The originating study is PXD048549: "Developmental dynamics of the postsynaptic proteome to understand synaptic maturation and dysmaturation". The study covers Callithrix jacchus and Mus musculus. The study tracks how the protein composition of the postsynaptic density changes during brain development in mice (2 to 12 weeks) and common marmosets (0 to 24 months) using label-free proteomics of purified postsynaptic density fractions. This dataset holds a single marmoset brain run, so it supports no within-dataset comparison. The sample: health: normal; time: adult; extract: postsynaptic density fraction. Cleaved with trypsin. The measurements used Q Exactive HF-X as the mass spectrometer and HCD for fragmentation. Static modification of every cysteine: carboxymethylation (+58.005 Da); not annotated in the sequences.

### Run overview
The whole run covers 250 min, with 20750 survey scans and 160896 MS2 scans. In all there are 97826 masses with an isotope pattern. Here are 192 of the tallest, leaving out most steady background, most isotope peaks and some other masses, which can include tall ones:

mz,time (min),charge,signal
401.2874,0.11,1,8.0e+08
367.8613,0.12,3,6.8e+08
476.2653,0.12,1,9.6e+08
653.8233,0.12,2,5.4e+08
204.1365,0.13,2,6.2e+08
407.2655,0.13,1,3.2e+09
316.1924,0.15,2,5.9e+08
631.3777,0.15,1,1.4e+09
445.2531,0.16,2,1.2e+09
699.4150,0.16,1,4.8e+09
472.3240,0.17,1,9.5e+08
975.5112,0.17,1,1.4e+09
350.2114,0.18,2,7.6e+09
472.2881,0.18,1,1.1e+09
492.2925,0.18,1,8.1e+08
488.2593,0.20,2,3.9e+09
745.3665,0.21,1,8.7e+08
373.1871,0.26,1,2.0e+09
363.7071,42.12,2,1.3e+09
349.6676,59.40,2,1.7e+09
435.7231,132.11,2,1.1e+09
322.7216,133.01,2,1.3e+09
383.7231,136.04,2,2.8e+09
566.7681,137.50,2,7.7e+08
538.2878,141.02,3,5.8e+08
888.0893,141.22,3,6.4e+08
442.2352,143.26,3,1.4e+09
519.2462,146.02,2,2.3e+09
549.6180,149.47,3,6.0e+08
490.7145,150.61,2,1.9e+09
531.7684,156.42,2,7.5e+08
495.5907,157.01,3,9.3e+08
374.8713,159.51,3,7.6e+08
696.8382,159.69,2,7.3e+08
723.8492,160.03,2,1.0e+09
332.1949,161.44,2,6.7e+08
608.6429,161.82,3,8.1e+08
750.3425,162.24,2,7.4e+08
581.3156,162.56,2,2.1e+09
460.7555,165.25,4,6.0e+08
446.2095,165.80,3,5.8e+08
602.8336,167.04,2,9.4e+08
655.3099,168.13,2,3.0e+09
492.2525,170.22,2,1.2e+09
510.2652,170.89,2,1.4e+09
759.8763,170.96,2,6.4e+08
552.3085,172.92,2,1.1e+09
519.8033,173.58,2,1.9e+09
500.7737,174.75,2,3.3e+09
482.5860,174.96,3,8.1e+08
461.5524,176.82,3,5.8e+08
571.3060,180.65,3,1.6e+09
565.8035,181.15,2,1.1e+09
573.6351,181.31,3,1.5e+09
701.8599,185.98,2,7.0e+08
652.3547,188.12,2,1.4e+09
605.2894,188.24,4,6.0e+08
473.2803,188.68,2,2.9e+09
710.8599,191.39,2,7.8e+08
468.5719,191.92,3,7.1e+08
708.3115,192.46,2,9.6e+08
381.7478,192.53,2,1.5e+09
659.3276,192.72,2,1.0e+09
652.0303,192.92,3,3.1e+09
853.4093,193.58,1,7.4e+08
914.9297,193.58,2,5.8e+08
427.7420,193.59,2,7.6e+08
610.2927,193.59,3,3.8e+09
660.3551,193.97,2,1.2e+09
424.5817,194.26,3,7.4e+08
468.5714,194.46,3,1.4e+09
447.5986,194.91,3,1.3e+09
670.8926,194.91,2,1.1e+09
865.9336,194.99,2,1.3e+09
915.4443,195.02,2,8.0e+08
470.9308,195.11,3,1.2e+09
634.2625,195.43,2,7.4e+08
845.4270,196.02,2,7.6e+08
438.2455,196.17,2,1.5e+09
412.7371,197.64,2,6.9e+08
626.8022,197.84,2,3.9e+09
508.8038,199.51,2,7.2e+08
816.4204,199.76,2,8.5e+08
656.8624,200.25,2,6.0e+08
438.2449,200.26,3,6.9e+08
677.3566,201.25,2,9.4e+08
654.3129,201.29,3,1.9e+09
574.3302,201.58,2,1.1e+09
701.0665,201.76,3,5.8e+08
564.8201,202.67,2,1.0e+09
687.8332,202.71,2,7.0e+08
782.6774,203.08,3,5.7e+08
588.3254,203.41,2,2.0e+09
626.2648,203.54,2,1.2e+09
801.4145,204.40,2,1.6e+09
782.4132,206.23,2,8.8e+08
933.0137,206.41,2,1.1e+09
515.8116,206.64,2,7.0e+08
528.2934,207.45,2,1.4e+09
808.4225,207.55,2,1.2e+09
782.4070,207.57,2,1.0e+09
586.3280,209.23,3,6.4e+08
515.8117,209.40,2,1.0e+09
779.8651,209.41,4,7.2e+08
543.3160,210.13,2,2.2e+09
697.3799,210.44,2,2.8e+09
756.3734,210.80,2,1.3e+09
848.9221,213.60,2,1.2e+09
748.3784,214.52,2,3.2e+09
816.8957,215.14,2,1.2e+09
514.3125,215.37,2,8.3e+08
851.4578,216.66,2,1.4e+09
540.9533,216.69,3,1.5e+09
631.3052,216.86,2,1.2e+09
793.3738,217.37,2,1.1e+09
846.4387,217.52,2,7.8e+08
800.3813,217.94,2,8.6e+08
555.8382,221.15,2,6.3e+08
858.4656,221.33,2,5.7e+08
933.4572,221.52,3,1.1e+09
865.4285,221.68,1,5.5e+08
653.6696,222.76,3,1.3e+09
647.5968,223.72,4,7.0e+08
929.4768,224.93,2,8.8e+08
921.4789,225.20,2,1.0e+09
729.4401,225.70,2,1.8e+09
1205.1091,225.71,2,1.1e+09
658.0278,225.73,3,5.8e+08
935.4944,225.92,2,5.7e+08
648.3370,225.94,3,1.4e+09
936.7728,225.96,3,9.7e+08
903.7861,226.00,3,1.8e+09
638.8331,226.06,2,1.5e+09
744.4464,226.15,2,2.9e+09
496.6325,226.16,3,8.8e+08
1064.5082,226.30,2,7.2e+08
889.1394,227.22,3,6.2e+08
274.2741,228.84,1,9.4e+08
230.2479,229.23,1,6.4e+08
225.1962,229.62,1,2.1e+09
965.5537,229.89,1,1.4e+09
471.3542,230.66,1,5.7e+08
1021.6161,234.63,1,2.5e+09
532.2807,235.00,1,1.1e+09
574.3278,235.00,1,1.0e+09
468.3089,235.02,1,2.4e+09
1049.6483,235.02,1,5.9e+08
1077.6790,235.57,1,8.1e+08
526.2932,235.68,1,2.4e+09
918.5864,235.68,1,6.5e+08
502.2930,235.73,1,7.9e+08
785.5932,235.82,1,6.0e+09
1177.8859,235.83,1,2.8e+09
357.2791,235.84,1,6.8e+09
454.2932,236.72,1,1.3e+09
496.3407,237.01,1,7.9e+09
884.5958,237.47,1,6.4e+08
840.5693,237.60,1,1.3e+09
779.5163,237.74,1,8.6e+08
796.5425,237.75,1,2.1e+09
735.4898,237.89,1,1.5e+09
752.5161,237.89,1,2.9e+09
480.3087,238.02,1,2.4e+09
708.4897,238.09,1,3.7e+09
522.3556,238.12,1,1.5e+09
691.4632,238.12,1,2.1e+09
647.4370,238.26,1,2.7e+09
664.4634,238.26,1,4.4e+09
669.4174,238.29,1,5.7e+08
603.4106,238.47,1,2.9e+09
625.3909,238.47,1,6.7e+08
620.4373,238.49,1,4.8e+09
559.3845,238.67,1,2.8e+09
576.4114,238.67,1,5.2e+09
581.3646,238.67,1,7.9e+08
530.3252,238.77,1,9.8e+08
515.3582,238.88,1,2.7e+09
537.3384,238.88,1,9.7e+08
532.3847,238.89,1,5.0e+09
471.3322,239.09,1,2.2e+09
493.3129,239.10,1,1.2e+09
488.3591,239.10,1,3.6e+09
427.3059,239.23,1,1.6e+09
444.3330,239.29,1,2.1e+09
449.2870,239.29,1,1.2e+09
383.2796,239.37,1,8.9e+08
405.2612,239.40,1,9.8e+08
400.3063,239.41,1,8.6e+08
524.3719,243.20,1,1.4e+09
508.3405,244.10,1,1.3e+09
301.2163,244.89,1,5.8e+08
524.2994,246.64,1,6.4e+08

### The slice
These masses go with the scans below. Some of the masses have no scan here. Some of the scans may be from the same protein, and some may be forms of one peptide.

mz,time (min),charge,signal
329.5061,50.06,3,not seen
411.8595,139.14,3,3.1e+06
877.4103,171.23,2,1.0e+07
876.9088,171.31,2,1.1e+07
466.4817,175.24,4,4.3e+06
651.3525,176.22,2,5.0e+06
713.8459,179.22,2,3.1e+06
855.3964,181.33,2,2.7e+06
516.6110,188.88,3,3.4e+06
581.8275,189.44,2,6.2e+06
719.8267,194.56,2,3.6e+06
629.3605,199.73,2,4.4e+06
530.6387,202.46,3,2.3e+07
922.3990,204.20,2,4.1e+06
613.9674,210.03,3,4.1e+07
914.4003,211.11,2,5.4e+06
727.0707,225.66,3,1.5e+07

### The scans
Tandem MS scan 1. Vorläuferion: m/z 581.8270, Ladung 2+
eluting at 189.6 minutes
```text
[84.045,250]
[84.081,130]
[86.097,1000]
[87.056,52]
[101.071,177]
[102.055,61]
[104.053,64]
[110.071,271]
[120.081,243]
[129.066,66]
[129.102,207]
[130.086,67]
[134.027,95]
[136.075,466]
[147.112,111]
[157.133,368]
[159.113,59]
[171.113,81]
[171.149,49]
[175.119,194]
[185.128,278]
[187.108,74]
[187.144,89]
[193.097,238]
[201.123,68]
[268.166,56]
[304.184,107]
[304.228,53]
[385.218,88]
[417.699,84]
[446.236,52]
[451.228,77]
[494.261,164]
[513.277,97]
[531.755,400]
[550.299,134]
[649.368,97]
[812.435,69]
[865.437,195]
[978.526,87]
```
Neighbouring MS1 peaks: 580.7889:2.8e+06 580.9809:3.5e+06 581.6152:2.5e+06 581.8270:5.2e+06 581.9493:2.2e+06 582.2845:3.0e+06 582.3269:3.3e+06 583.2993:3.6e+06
Peak annotations: 147.112 y1; 494.261 y4; 865.437 y8; 978.526 y9; 185.128 b2; 129.102 y1-H2O; 130.086 y1-NH3; 157.133 a2; 171.113 internal-LG; 201.123 internal-SL; 84.081 imm. K-NH3; 86.097 imm. L/I; 87.056 imm. N; 136.075 imm. Y
Candidates, best first:
  ALLGSLNPSYK | 0.80
  something else | 0.20
Source protein: MAP7 domain containing 2 (MAP7D2, F7HHJ6), if the peptide is right

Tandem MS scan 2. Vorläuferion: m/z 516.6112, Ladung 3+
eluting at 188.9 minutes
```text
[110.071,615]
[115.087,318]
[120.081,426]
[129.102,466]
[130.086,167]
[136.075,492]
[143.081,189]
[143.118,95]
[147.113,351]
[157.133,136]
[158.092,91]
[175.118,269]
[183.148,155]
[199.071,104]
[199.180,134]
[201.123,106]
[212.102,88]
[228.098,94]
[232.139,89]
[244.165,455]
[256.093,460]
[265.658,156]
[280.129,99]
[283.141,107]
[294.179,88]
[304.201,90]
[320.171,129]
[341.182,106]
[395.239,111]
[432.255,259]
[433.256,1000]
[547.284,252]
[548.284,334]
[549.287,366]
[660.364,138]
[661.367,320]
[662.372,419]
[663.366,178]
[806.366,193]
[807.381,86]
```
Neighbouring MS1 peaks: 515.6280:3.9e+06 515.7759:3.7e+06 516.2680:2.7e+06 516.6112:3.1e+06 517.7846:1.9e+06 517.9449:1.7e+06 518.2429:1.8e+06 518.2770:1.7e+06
Peak annotations: 147.113 y1; 244.165 y2; 806.366 y7; 320.171 b2; 433.256 b3; 265.658 b4 2+; 129.102 y1-H2O; 130.086 y1-NH3; 136.075 imm. Y
Candidates, best first:
  YRLPPLSSQEMPK as its M+2 isotope | 0.99
Source protein: MAP7 domain containing 2 (MAP7D2, F7HHJ6)

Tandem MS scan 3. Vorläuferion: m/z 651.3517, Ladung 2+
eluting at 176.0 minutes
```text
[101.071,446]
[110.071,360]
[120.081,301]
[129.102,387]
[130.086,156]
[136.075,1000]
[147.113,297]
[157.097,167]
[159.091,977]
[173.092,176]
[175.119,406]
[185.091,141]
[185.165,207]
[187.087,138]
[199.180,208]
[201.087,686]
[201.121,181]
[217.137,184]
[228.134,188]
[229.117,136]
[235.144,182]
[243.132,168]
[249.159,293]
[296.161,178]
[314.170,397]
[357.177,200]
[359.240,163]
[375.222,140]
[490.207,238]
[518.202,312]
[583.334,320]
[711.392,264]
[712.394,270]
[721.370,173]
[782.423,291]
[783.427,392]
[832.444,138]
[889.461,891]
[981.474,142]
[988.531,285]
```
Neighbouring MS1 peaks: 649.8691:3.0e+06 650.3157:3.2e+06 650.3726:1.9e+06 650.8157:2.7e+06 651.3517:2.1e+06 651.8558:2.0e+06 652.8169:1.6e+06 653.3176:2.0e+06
Peak annotations: 147.113 y1; 375.222 y3; 832.444 y8; 889.461 y9; 988.531 y10; 201.087 b2; 314.170 b3; 129.102 y1-H2O; 130.086 y1-NH3; 296.161 b3-H2O; 173.092 a2
Candidates, best first:
  EALVGGEASLVEK | 0.99
Source protein: MAP7 domain containing 2 (MAP7D2, F7HHJ6)

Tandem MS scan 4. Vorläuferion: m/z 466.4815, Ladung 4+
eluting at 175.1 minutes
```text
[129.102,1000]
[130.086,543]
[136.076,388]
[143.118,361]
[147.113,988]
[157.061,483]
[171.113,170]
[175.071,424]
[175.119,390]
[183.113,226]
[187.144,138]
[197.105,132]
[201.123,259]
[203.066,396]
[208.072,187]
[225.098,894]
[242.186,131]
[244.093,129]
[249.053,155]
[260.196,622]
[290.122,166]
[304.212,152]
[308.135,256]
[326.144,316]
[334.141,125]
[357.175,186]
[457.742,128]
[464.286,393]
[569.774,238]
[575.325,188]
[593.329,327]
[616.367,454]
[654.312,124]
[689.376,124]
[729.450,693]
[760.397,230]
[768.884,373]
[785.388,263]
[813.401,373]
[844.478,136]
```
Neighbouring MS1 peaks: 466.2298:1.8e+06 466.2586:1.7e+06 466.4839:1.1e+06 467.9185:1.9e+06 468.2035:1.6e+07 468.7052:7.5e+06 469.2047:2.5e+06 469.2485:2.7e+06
Peak annotations: 147.113 y1; 260.196 y2; 464.286 y4; 593.329 y5; 768.884 y13 2+; 326.144 b3; 569.774 b10 2+; 129.102 y1-H2O; 130.086 y1-NH3; 242.186 y2-H2O; 308.135 b3-H2O; 334.141 internal-EGF; 136.076 imm. Y
Candidates, best first:
  TSHPNYRPQGMEGFLK as its M+1 isotope | 0.90
Source protein: MAP7 domain containing 2 (MAP7D2, F7HHJ6)

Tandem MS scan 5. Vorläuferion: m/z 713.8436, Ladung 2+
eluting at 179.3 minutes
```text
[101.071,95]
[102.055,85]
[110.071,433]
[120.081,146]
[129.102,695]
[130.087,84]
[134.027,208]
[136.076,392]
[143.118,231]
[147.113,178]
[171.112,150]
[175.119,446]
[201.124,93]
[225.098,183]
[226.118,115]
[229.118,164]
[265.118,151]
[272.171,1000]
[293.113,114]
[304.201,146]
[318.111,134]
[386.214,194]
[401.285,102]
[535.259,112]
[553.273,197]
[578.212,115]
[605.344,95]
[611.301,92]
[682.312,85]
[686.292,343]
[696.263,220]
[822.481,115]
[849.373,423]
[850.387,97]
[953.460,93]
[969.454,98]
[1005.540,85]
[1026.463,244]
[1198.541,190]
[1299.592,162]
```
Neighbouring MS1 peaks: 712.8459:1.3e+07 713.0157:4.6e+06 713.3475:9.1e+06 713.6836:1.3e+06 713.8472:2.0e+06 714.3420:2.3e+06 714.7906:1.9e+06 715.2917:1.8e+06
Peak annotations: 175.119 y1; 611.301 y5; 969.454 y8; 1026.463 y9; 1198.541 y11; 229.118 b2; 850.387 y7-H2O; 201.124 a2; 101.071 imm. Q; 102.055 imm. E; 120.081 imm. F
Candidates, best first:
  LDTAGTEQFASMR | 0.65
  something else | 0.35
Source protein: Ras-related protein Rap-2a (Rap2a, Q80ZJ1, Mus musculus) (or a close relative), if the peptide is right

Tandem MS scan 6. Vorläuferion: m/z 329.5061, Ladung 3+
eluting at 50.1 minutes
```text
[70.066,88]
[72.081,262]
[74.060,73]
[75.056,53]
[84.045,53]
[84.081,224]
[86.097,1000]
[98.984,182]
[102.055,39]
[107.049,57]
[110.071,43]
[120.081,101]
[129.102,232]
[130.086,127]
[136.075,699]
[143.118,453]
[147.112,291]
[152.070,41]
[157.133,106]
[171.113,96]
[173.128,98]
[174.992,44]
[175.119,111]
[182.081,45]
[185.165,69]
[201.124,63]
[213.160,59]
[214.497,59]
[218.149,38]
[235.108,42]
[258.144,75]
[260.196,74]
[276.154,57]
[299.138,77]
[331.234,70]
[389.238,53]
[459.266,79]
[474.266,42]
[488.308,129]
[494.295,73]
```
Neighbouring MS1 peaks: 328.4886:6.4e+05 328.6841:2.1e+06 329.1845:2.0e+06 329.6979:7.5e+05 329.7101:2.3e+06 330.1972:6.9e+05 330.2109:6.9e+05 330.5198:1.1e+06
Peak annotations: none
Candidates, best first: none found

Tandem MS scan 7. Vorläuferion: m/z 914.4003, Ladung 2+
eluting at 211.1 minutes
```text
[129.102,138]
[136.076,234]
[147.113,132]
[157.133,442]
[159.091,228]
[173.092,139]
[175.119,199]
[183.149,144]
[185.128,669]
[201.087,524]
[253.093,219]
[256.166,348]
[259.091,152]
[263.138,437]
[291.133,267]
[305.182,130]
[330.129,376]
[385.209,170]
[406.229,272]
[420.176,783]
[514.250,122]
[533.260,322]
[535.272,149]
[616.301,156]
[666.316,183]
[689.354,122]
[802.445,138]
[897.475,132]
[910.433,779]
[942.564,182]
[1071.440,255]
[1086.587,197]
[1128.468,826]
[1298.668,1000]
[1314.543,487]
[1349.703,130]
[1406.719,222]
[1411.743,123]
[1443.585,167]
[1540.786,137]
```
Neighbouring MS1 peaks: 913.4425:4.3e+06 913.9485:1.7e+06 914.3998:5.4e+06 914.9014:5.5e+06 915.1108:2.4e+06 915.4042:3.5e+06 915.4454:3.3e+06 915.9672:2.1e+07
Peak annotations: 147.113 y1; 305.182 y3; 406.229 y4; 535.272 y5; 666.316 y6; 910.433 y8; 1071.440 y9; 1128.468 y10; 1314.543 y11; 1443.585 y12; 185.128 b2; 256.166 b3; 385.209 b4; 514.250 b5; 129.102 y1-H2O; 157.133 a2; 173.092 internal-AE-CO; 201.087 internal-AE; 259.091 internal-EE; 330.129 internal-AEE; 159.091 imm. W
Candidates, best first:
  ALAEEWGCPFMETSAK | 0.99
Source protein: Ras-related protein Rap-2a (Rap2a, Q80ZJ1, Mus musculus)

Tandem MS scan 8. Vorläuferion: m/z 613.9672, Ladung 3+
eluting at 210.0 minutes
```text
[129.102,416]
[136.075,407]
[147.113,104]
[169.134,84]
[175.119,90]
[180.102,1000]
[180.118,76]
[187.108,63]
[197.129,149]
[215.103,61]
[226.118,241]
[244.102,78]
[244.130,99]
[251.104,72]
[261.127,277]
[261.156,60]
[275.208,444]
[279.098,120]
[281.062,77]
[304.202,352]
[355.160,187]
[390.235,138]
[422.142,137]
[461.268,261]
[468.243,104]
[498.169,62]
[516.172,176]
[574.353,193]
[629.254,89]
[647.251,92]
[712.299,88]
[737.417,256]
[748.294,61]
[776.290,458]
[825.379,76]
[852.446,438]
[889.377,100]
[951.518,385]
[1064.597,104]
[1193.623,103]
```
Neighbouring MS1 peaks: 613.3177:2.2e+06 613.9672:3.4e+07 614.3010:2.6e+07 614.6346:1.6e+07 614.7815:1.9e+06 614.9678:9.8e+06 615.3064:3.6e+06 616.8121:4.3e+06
Peak annotations: 147.113 y1; 275.208 y2; 390.235 y3; 461.268 y4; 574.353 y5; 737.417 y6; 852.446 y7; 951.518 y8; 1064.597 y9; 1193.623 y10; 261.127 b2; 422.142 b3; 647.251 b5; 776.290 b6; 889.377 b7; 129.102 y1-H2O; 187.108 y3-NH3 2+; 197.129 b2-CH4SO; 712.299 b6-CH4SO; 825.379 b7-CH4SO; 215.103 internal-VD; 226.118 internal-PQ; 244.130 internal-DK; 251.104 internal-DY-CO; 279.098 internal-DY; 355.160 internal-PQE; 468.243 internal-PQEI; 516.172 internal-CPQE; 136.075 imm. Y
Candidates, best first:
  LM(ox)CPQEIVDYIADKK | 0.99
Source protein: Acyl carrier protein, mitochondrial (Ndufab1, Q9CR21, Mus musculus)

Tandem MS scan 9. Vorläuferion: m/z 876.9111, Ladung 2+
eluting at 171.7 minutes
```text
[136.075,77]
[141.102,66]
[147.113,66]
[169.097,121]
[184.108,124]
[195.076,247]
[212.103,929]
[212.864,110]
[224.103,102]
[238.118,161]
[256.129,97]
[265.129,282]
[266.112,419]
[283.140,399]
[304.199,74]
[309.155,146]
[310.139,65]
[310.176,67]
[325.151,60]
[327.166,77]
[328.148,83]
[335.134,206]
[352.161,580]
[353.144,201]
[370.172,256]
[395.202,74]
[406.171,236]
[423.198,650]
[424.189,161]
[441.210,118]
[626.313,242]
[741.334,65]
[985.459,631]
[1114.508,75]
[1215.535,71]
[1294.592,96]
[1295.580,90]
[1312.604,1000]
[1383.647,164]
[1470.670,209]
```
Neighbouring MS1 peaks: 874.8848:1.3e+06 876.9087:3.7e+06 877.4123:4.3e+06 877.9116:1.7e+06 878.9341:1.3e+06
Peak annotations: 147.113 y1; 310.176 y2; 626.313 y5; 741.334 y6; 985.459 y8; 1114.508 y9; 1312.604 y11; 1383.647 y12; 1470.670 y13; 212.103 b2; 283.140 b3; 370.172 b4; 441.210 b5; 1294.592 y11-H2O; 1295.580 y11-NH3; 195.076 b2-NH3; 265.129 b3-H2O; 266.112 b3-NH3; 352.161 b4-H2O; 353.144 b4-NH3; 423.198 b5-H2O; 184.108 a2; 141.102 internal-PA-CO; 169.097 internal-PA; 238.118 internal-PAS-H2O; 256.129 internal-PAS; 310.139 internal-PTE-H2O; 327.166 internal-PASA; 328.148 internal-PTE; 136.075 imm. Y
Candidates, best first:
  NPASAPTEPFDNTTYK | 0.99
Source protein: NADH dehydrogenase [ubiquinone] flavoprotein 3, mitochondrial (NDUFV3, F7IRU9)

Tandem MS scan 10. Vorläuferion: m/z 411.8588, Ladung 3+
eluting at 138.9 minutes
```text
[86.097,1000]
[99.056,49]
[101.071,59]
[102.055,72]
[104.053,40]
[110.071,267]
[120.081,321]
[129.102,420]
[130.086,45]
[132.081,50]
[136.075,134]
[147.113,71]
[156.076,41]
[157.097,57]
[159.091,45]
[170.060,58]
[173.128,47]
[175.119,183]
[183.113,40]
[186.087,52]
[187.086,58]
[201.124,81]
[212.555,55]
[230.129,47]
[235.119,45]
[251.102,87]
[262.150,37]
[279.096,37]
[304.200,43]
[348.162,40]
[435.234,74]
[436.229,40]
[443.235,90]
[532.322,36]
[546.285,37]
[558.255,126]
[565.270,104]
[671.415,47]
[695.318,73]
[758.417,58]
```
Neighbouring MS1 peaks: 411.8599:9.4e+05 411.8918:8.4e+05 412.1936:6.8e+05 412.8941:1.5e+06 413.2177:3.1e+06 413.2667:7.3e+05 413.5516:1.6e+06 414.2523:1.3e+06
Peak annotations: 175.119 y1; 443.235 y4; 558.255 y5; 695.318 y6; 348.162 y6 2+; 201.124 a2; 251.102 internal-DY-CO; 279.096 internal-DY; 86.097 imm. L/I; 110.071 imm. H; 120.081 imm. F; 136.075 imm. Y
Candidates, best first:
  LDYFHN(deam)GNPR | 0.45
  something else | 0.55
Source protein: Regulatory-associated protein of mTOR (RPTOR, A0A5F4WHM1), if the peptide is right

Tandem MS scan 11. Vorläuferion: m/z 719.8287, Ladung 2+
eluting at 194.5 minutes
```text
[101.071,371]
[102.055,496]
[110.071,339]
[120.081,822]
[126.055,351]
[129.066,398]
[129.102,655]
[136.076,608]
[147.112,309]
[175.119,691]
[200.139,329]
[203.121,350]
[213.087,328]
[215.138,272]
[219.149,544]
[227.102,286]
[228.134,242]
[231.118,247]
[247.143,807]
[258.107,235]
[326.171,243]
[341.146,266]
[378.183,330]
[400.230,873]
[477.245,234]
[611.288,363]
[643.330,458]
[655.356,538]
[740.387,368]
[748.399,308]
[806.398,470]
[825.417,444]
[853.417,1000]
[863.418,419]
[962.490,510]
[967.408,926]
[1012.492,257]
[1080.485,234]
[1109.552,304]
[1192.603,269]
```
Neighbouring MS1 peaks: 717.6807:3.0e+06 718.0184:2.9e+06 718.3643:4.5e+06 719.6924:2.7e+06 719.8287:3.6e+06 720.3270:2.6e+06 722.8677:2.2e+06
Peak annotations: 175.119 y1; 400.230 y3; 643.330 y5; 806.398 y6; 967.408 y7; 1080.485 y8; 129.066 b2; 258.107 b3; 341.146 b4-H2O; 101.071 a2; 102.055 imm. E; 136.076 imm. Y
Candidates, best first:
  GAETLCYGWPQR | 0.90
Source protein: Isoform 2 of PH and SEC7 domain-containing protein 1 (Psd, Q5DTT2-2, Mus musculus)

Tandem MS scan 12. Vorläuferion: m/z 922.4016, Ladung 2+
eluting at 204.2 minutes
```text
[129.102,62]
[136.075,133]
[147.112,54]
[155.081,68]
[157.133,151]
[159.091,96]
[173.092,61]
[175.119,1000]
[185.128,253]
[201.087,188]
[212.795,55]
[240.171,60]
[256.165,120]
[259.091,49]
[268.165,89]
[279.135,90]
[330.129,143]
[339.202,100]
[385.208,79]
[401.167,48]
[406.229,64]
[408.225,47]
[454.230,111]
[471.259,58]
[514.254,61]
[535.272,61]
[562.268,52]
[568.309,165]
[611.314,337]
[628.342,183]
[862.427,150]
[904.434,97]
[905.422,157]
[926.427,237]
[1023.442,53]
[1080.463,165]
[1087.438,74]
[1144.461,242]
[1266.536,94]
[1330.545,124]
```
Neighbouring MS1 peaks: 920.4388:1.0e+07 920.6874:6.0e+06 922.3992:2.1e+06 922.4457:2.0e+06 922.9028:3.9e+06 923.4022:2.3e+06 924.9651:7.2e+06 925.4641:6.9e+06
Against scan 7, the neutral mass is about 16.00 Da heavier. The peaks in common include that scan's b2, b3, b4, b5, y1, y4 and y5. Moved by the same mass: that scan's y8 to 926.427, y9 to 1087.438, y10 to 1144.461, y11 to 1330.545.
Peak annotations: 147.112 y1; 406.229 y4; 535.272 y5; 926.427 y8; 1087.438 y9; 1144.461 y10; 1330.545 y11; 185.128 b2; 256.165 b3; 385.208 b4; 514.254 b5; 129.102 y1-H2O; 862.427 y8-CH4SO; 1023.442 y9-CH4SO; 1080.463 y10-CH4SO; 1266.536 y11-CH4SO; 157.133 a2; 330.129 internal-AEE; 159.091 imm. W
Candidates, best first:
  ALAEEWGCPFM(ox)ETSAK | 0.99
Source protein: Ras-related protein Rap-2a (Rap2a, Q80ZJ1, Mus musculus)

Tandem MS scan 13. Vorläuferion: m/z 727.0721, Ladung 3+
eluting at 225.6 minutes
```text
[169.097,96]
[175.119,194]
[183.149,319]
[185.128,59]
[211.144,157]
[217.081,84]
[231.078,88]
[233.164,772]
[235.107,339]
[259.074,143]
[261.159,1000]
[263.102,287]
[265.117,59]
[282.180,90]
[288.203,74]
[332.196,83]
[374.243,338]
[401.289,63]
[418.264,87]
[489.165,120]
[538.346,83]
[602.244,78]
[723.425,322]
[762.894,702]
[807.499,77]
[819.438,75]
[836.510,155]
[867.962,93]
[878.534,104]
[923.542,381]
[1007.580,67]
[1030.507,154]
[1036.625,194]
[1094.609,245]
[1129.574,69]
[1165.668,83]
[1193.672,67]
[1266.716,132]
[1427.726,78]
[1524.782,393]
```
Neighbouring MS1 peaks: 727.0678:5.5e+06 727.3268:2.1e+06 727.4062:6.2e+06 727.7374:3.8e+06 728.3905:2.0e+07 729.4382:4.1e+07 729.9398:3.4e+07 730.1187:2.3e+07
Peak annotations: 175.119 y1; 288.203 y2; 401.289 y3; 538.346 y4; 723.425 y6; 836.510 y7; 923.542 y8; 1036.625 y9; 1165.668 y10; 1266.716 y11; 1427.726 y12; 1524.782 y13; 762.894 y13 2+; 819.438 y14 2+; 867.962 y15 2+; 261.159 b2; 374.243 b3; 233.164 a2; 169.097 internal-AP; 183.149 internal-PL-CO; 185.128 internal-LA; 211.144 internal-PL; 231.078 internal-PC-CO; 259.074 internal-PC; 282.180 internal-LAP; 332.196 internal-FLA; 489.165 internal-PCTE; 602.244 internal-PCTEL
Candidates, best first:
  LFLAPLPCTELSLGQHLLR | 0.99
Source protein: Arf-GAP with GTPase, ANK repeat and PH domain-containing protein 1 (AGAP1, F6Z8I9)

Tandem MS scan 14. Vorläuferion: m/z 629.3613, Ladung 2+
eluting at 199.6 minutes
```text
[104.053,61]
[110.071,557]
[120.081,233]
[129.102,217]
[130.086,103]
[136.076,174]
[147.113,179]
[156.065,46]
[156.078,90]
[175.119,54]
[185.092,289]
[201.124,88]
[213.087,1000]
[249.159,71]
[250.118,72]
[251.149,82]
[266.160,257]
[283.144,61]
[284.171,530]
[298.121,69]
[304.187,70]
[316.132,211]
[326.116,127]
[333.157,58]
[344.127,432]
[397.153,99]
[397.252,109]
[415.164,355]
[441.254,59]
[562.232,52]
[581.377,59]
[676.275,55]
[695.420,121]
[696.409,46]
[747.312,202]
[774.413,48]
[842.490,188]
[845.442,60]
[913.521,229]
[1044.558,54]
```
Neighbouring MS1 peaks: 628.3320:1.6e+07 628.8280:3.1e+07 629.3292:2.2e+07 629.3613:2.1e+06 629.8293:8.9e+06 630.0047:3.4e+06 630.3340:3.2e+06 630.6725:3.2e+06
Peak annotations: 147.113 y1; 284.171 y2; 397.252 y3; 581.377 y5; 129.102 y1-H2O; 130.086 y1-NH3; 266.160 y2-H2O; 110.071 imm. H
Candidates, best first:
  KLSSSSSALLHK | 0.75
  something else | 0.25

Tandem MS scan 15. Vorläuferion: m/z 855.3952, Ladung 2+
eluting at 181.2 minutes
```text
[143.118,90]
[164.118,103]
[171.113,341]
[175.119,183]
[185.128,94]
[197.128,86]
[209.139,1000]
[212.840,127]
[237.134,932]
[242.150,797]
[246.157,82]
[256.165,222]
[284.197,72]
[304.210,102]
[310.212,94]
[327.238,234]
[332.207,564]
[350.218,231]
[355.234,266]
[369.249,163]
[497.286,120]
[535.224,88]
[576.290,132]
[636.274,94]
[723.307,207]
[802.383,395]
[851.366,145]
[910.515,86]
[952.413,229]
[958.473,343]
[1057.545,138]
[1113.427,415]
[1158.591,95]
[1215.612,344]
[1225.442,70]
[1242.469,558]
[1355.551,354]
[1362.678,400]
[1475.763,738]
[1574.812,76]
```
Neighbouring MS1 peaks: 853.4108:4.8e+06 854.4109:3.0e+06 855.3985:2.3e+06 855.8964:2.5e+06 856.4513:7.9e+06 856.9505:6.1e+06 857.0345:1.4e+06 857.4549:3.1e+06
Peak annotations: 175.119 y1; 246.157 y2; 535.224 y4; 636.274 y5; 723.307 y6; 851.366 y7; 952.413 y8; 1113.427 y9; 1242.469 y10; 1355.551 y11; 171.113 b2; 242.150 b3; 355.234 b4; 1225.442 y10-NH3; 143.118 a2; 327.238 a4; 256.165 internal-AAL; 369.249 internal-AALL
Candidates, best first:
  VAALLECTQSTCQAR | 0.99
Source protein: Tyrosine-protein phosphatase non-receptor type 23 (PTPN23, U3E897)

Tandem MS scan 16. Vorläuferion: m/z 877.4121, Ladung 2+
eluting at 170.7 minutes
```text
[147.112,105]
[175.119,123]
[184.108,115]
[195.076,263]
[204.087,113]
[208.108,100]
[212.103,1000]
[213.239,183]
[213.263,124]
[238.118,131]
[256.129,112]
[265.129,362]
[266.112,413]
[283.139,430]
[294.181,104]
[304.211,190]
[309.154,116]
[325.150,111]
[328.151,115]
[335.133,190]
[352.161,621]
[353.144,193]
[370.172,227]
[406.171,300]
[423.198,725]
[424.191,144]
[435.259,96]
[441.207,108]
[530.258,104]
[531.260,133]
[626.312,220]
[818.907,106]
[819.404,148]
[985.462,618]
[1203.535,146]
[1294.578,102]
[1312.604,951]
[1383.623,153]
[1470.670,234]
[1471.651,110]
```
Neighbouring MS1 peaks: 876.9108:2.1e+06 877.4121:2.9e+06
Peak annotations: 147.112 y1; 626.312 y5; 985.462 y8; 1312.604 y11; 1383.623 y12; 1470.670 y13; 212.103 b2; 283.139 b3; 370.172 b4; 441.207 b5; 1294.578 y11-H2O; 195.076 b2-NH3; 265.129 b3-H2O; 266.112 b3-NH3; 352.161 b4-H2O; 353.144 b4-NH3; 423.198 b5-H2O; 184.108 a2; 238.118 internal-PAS-H2O; 256.129 internal-PAS; 328.151 internal-PTE
Candidates, best first:
  NPASAPTEPFDNTTYK as its M+1 isotope | 0.90
Source protein: NADH dehydrogenase [ubiquinone] flavoprotein 3, mitochondrial (NDUFV3, F7IRU9)

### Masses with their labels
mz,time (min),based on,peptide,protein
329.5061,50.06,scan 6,no label,-
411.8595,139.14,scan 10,LDYFHN(deam)GNPR (only a guess),"RPTOR, if the peptide is right"
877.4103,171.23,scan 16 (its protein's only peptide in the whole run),NPASAPTEPFDNTTYK as its M+1 isotope,NDUFV3 (rests on one peptide)
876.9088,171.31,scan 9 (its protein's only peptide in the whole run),NPASAPTEPFDNTTYK,NDUFV3 (rests on one peptide)
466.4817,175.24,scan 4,TSHPNYRPQGMEGFLK as its M+1 isotope,MAP7D2
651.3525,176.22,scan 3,EALVGGEASLVEK,MAP7D2
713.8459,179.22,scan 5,LDTAGTEQFASMR (uncertain),"Rap2a (or a close relative), if the peptide is right"
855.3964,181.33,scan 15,VAALLECTQSTCQAR,PTPN23
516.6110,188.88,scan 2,YRLPPLSSQEMPK as its M+2 isotope,MAP7D2
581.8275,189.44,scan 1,ALLGSLNPSYK (uncertain),"MAP7D2, if the peptide is right"
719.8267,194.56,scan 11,GAETLCYGWPQR,Psd
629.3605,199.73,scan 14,KLSSSSSALLHK (uncertain),-
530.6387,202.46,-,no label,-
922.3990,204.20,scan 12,ALAEEWGCPFM(ox)ETSAK,Rap2a
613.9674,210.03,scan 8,LM(ox)CPQEIVDYIADKK,Ndufab1
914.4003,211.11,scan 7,ALAEEWGCPFMETSAK,Rap2a
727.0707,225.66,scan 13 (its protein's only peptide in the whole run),LFLAPLPCTELSLGQHLLR,AGAP1 (rests on one peptide)

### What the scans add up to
- Scans 2, 3 and 4: 3 peptides of MAP7 domain containing 2 (MAP7D2, F7HHJ6). These scans cover residues 34-49, 284-296 and 360-372 of its 778 residues. Scan 1 may belong here too.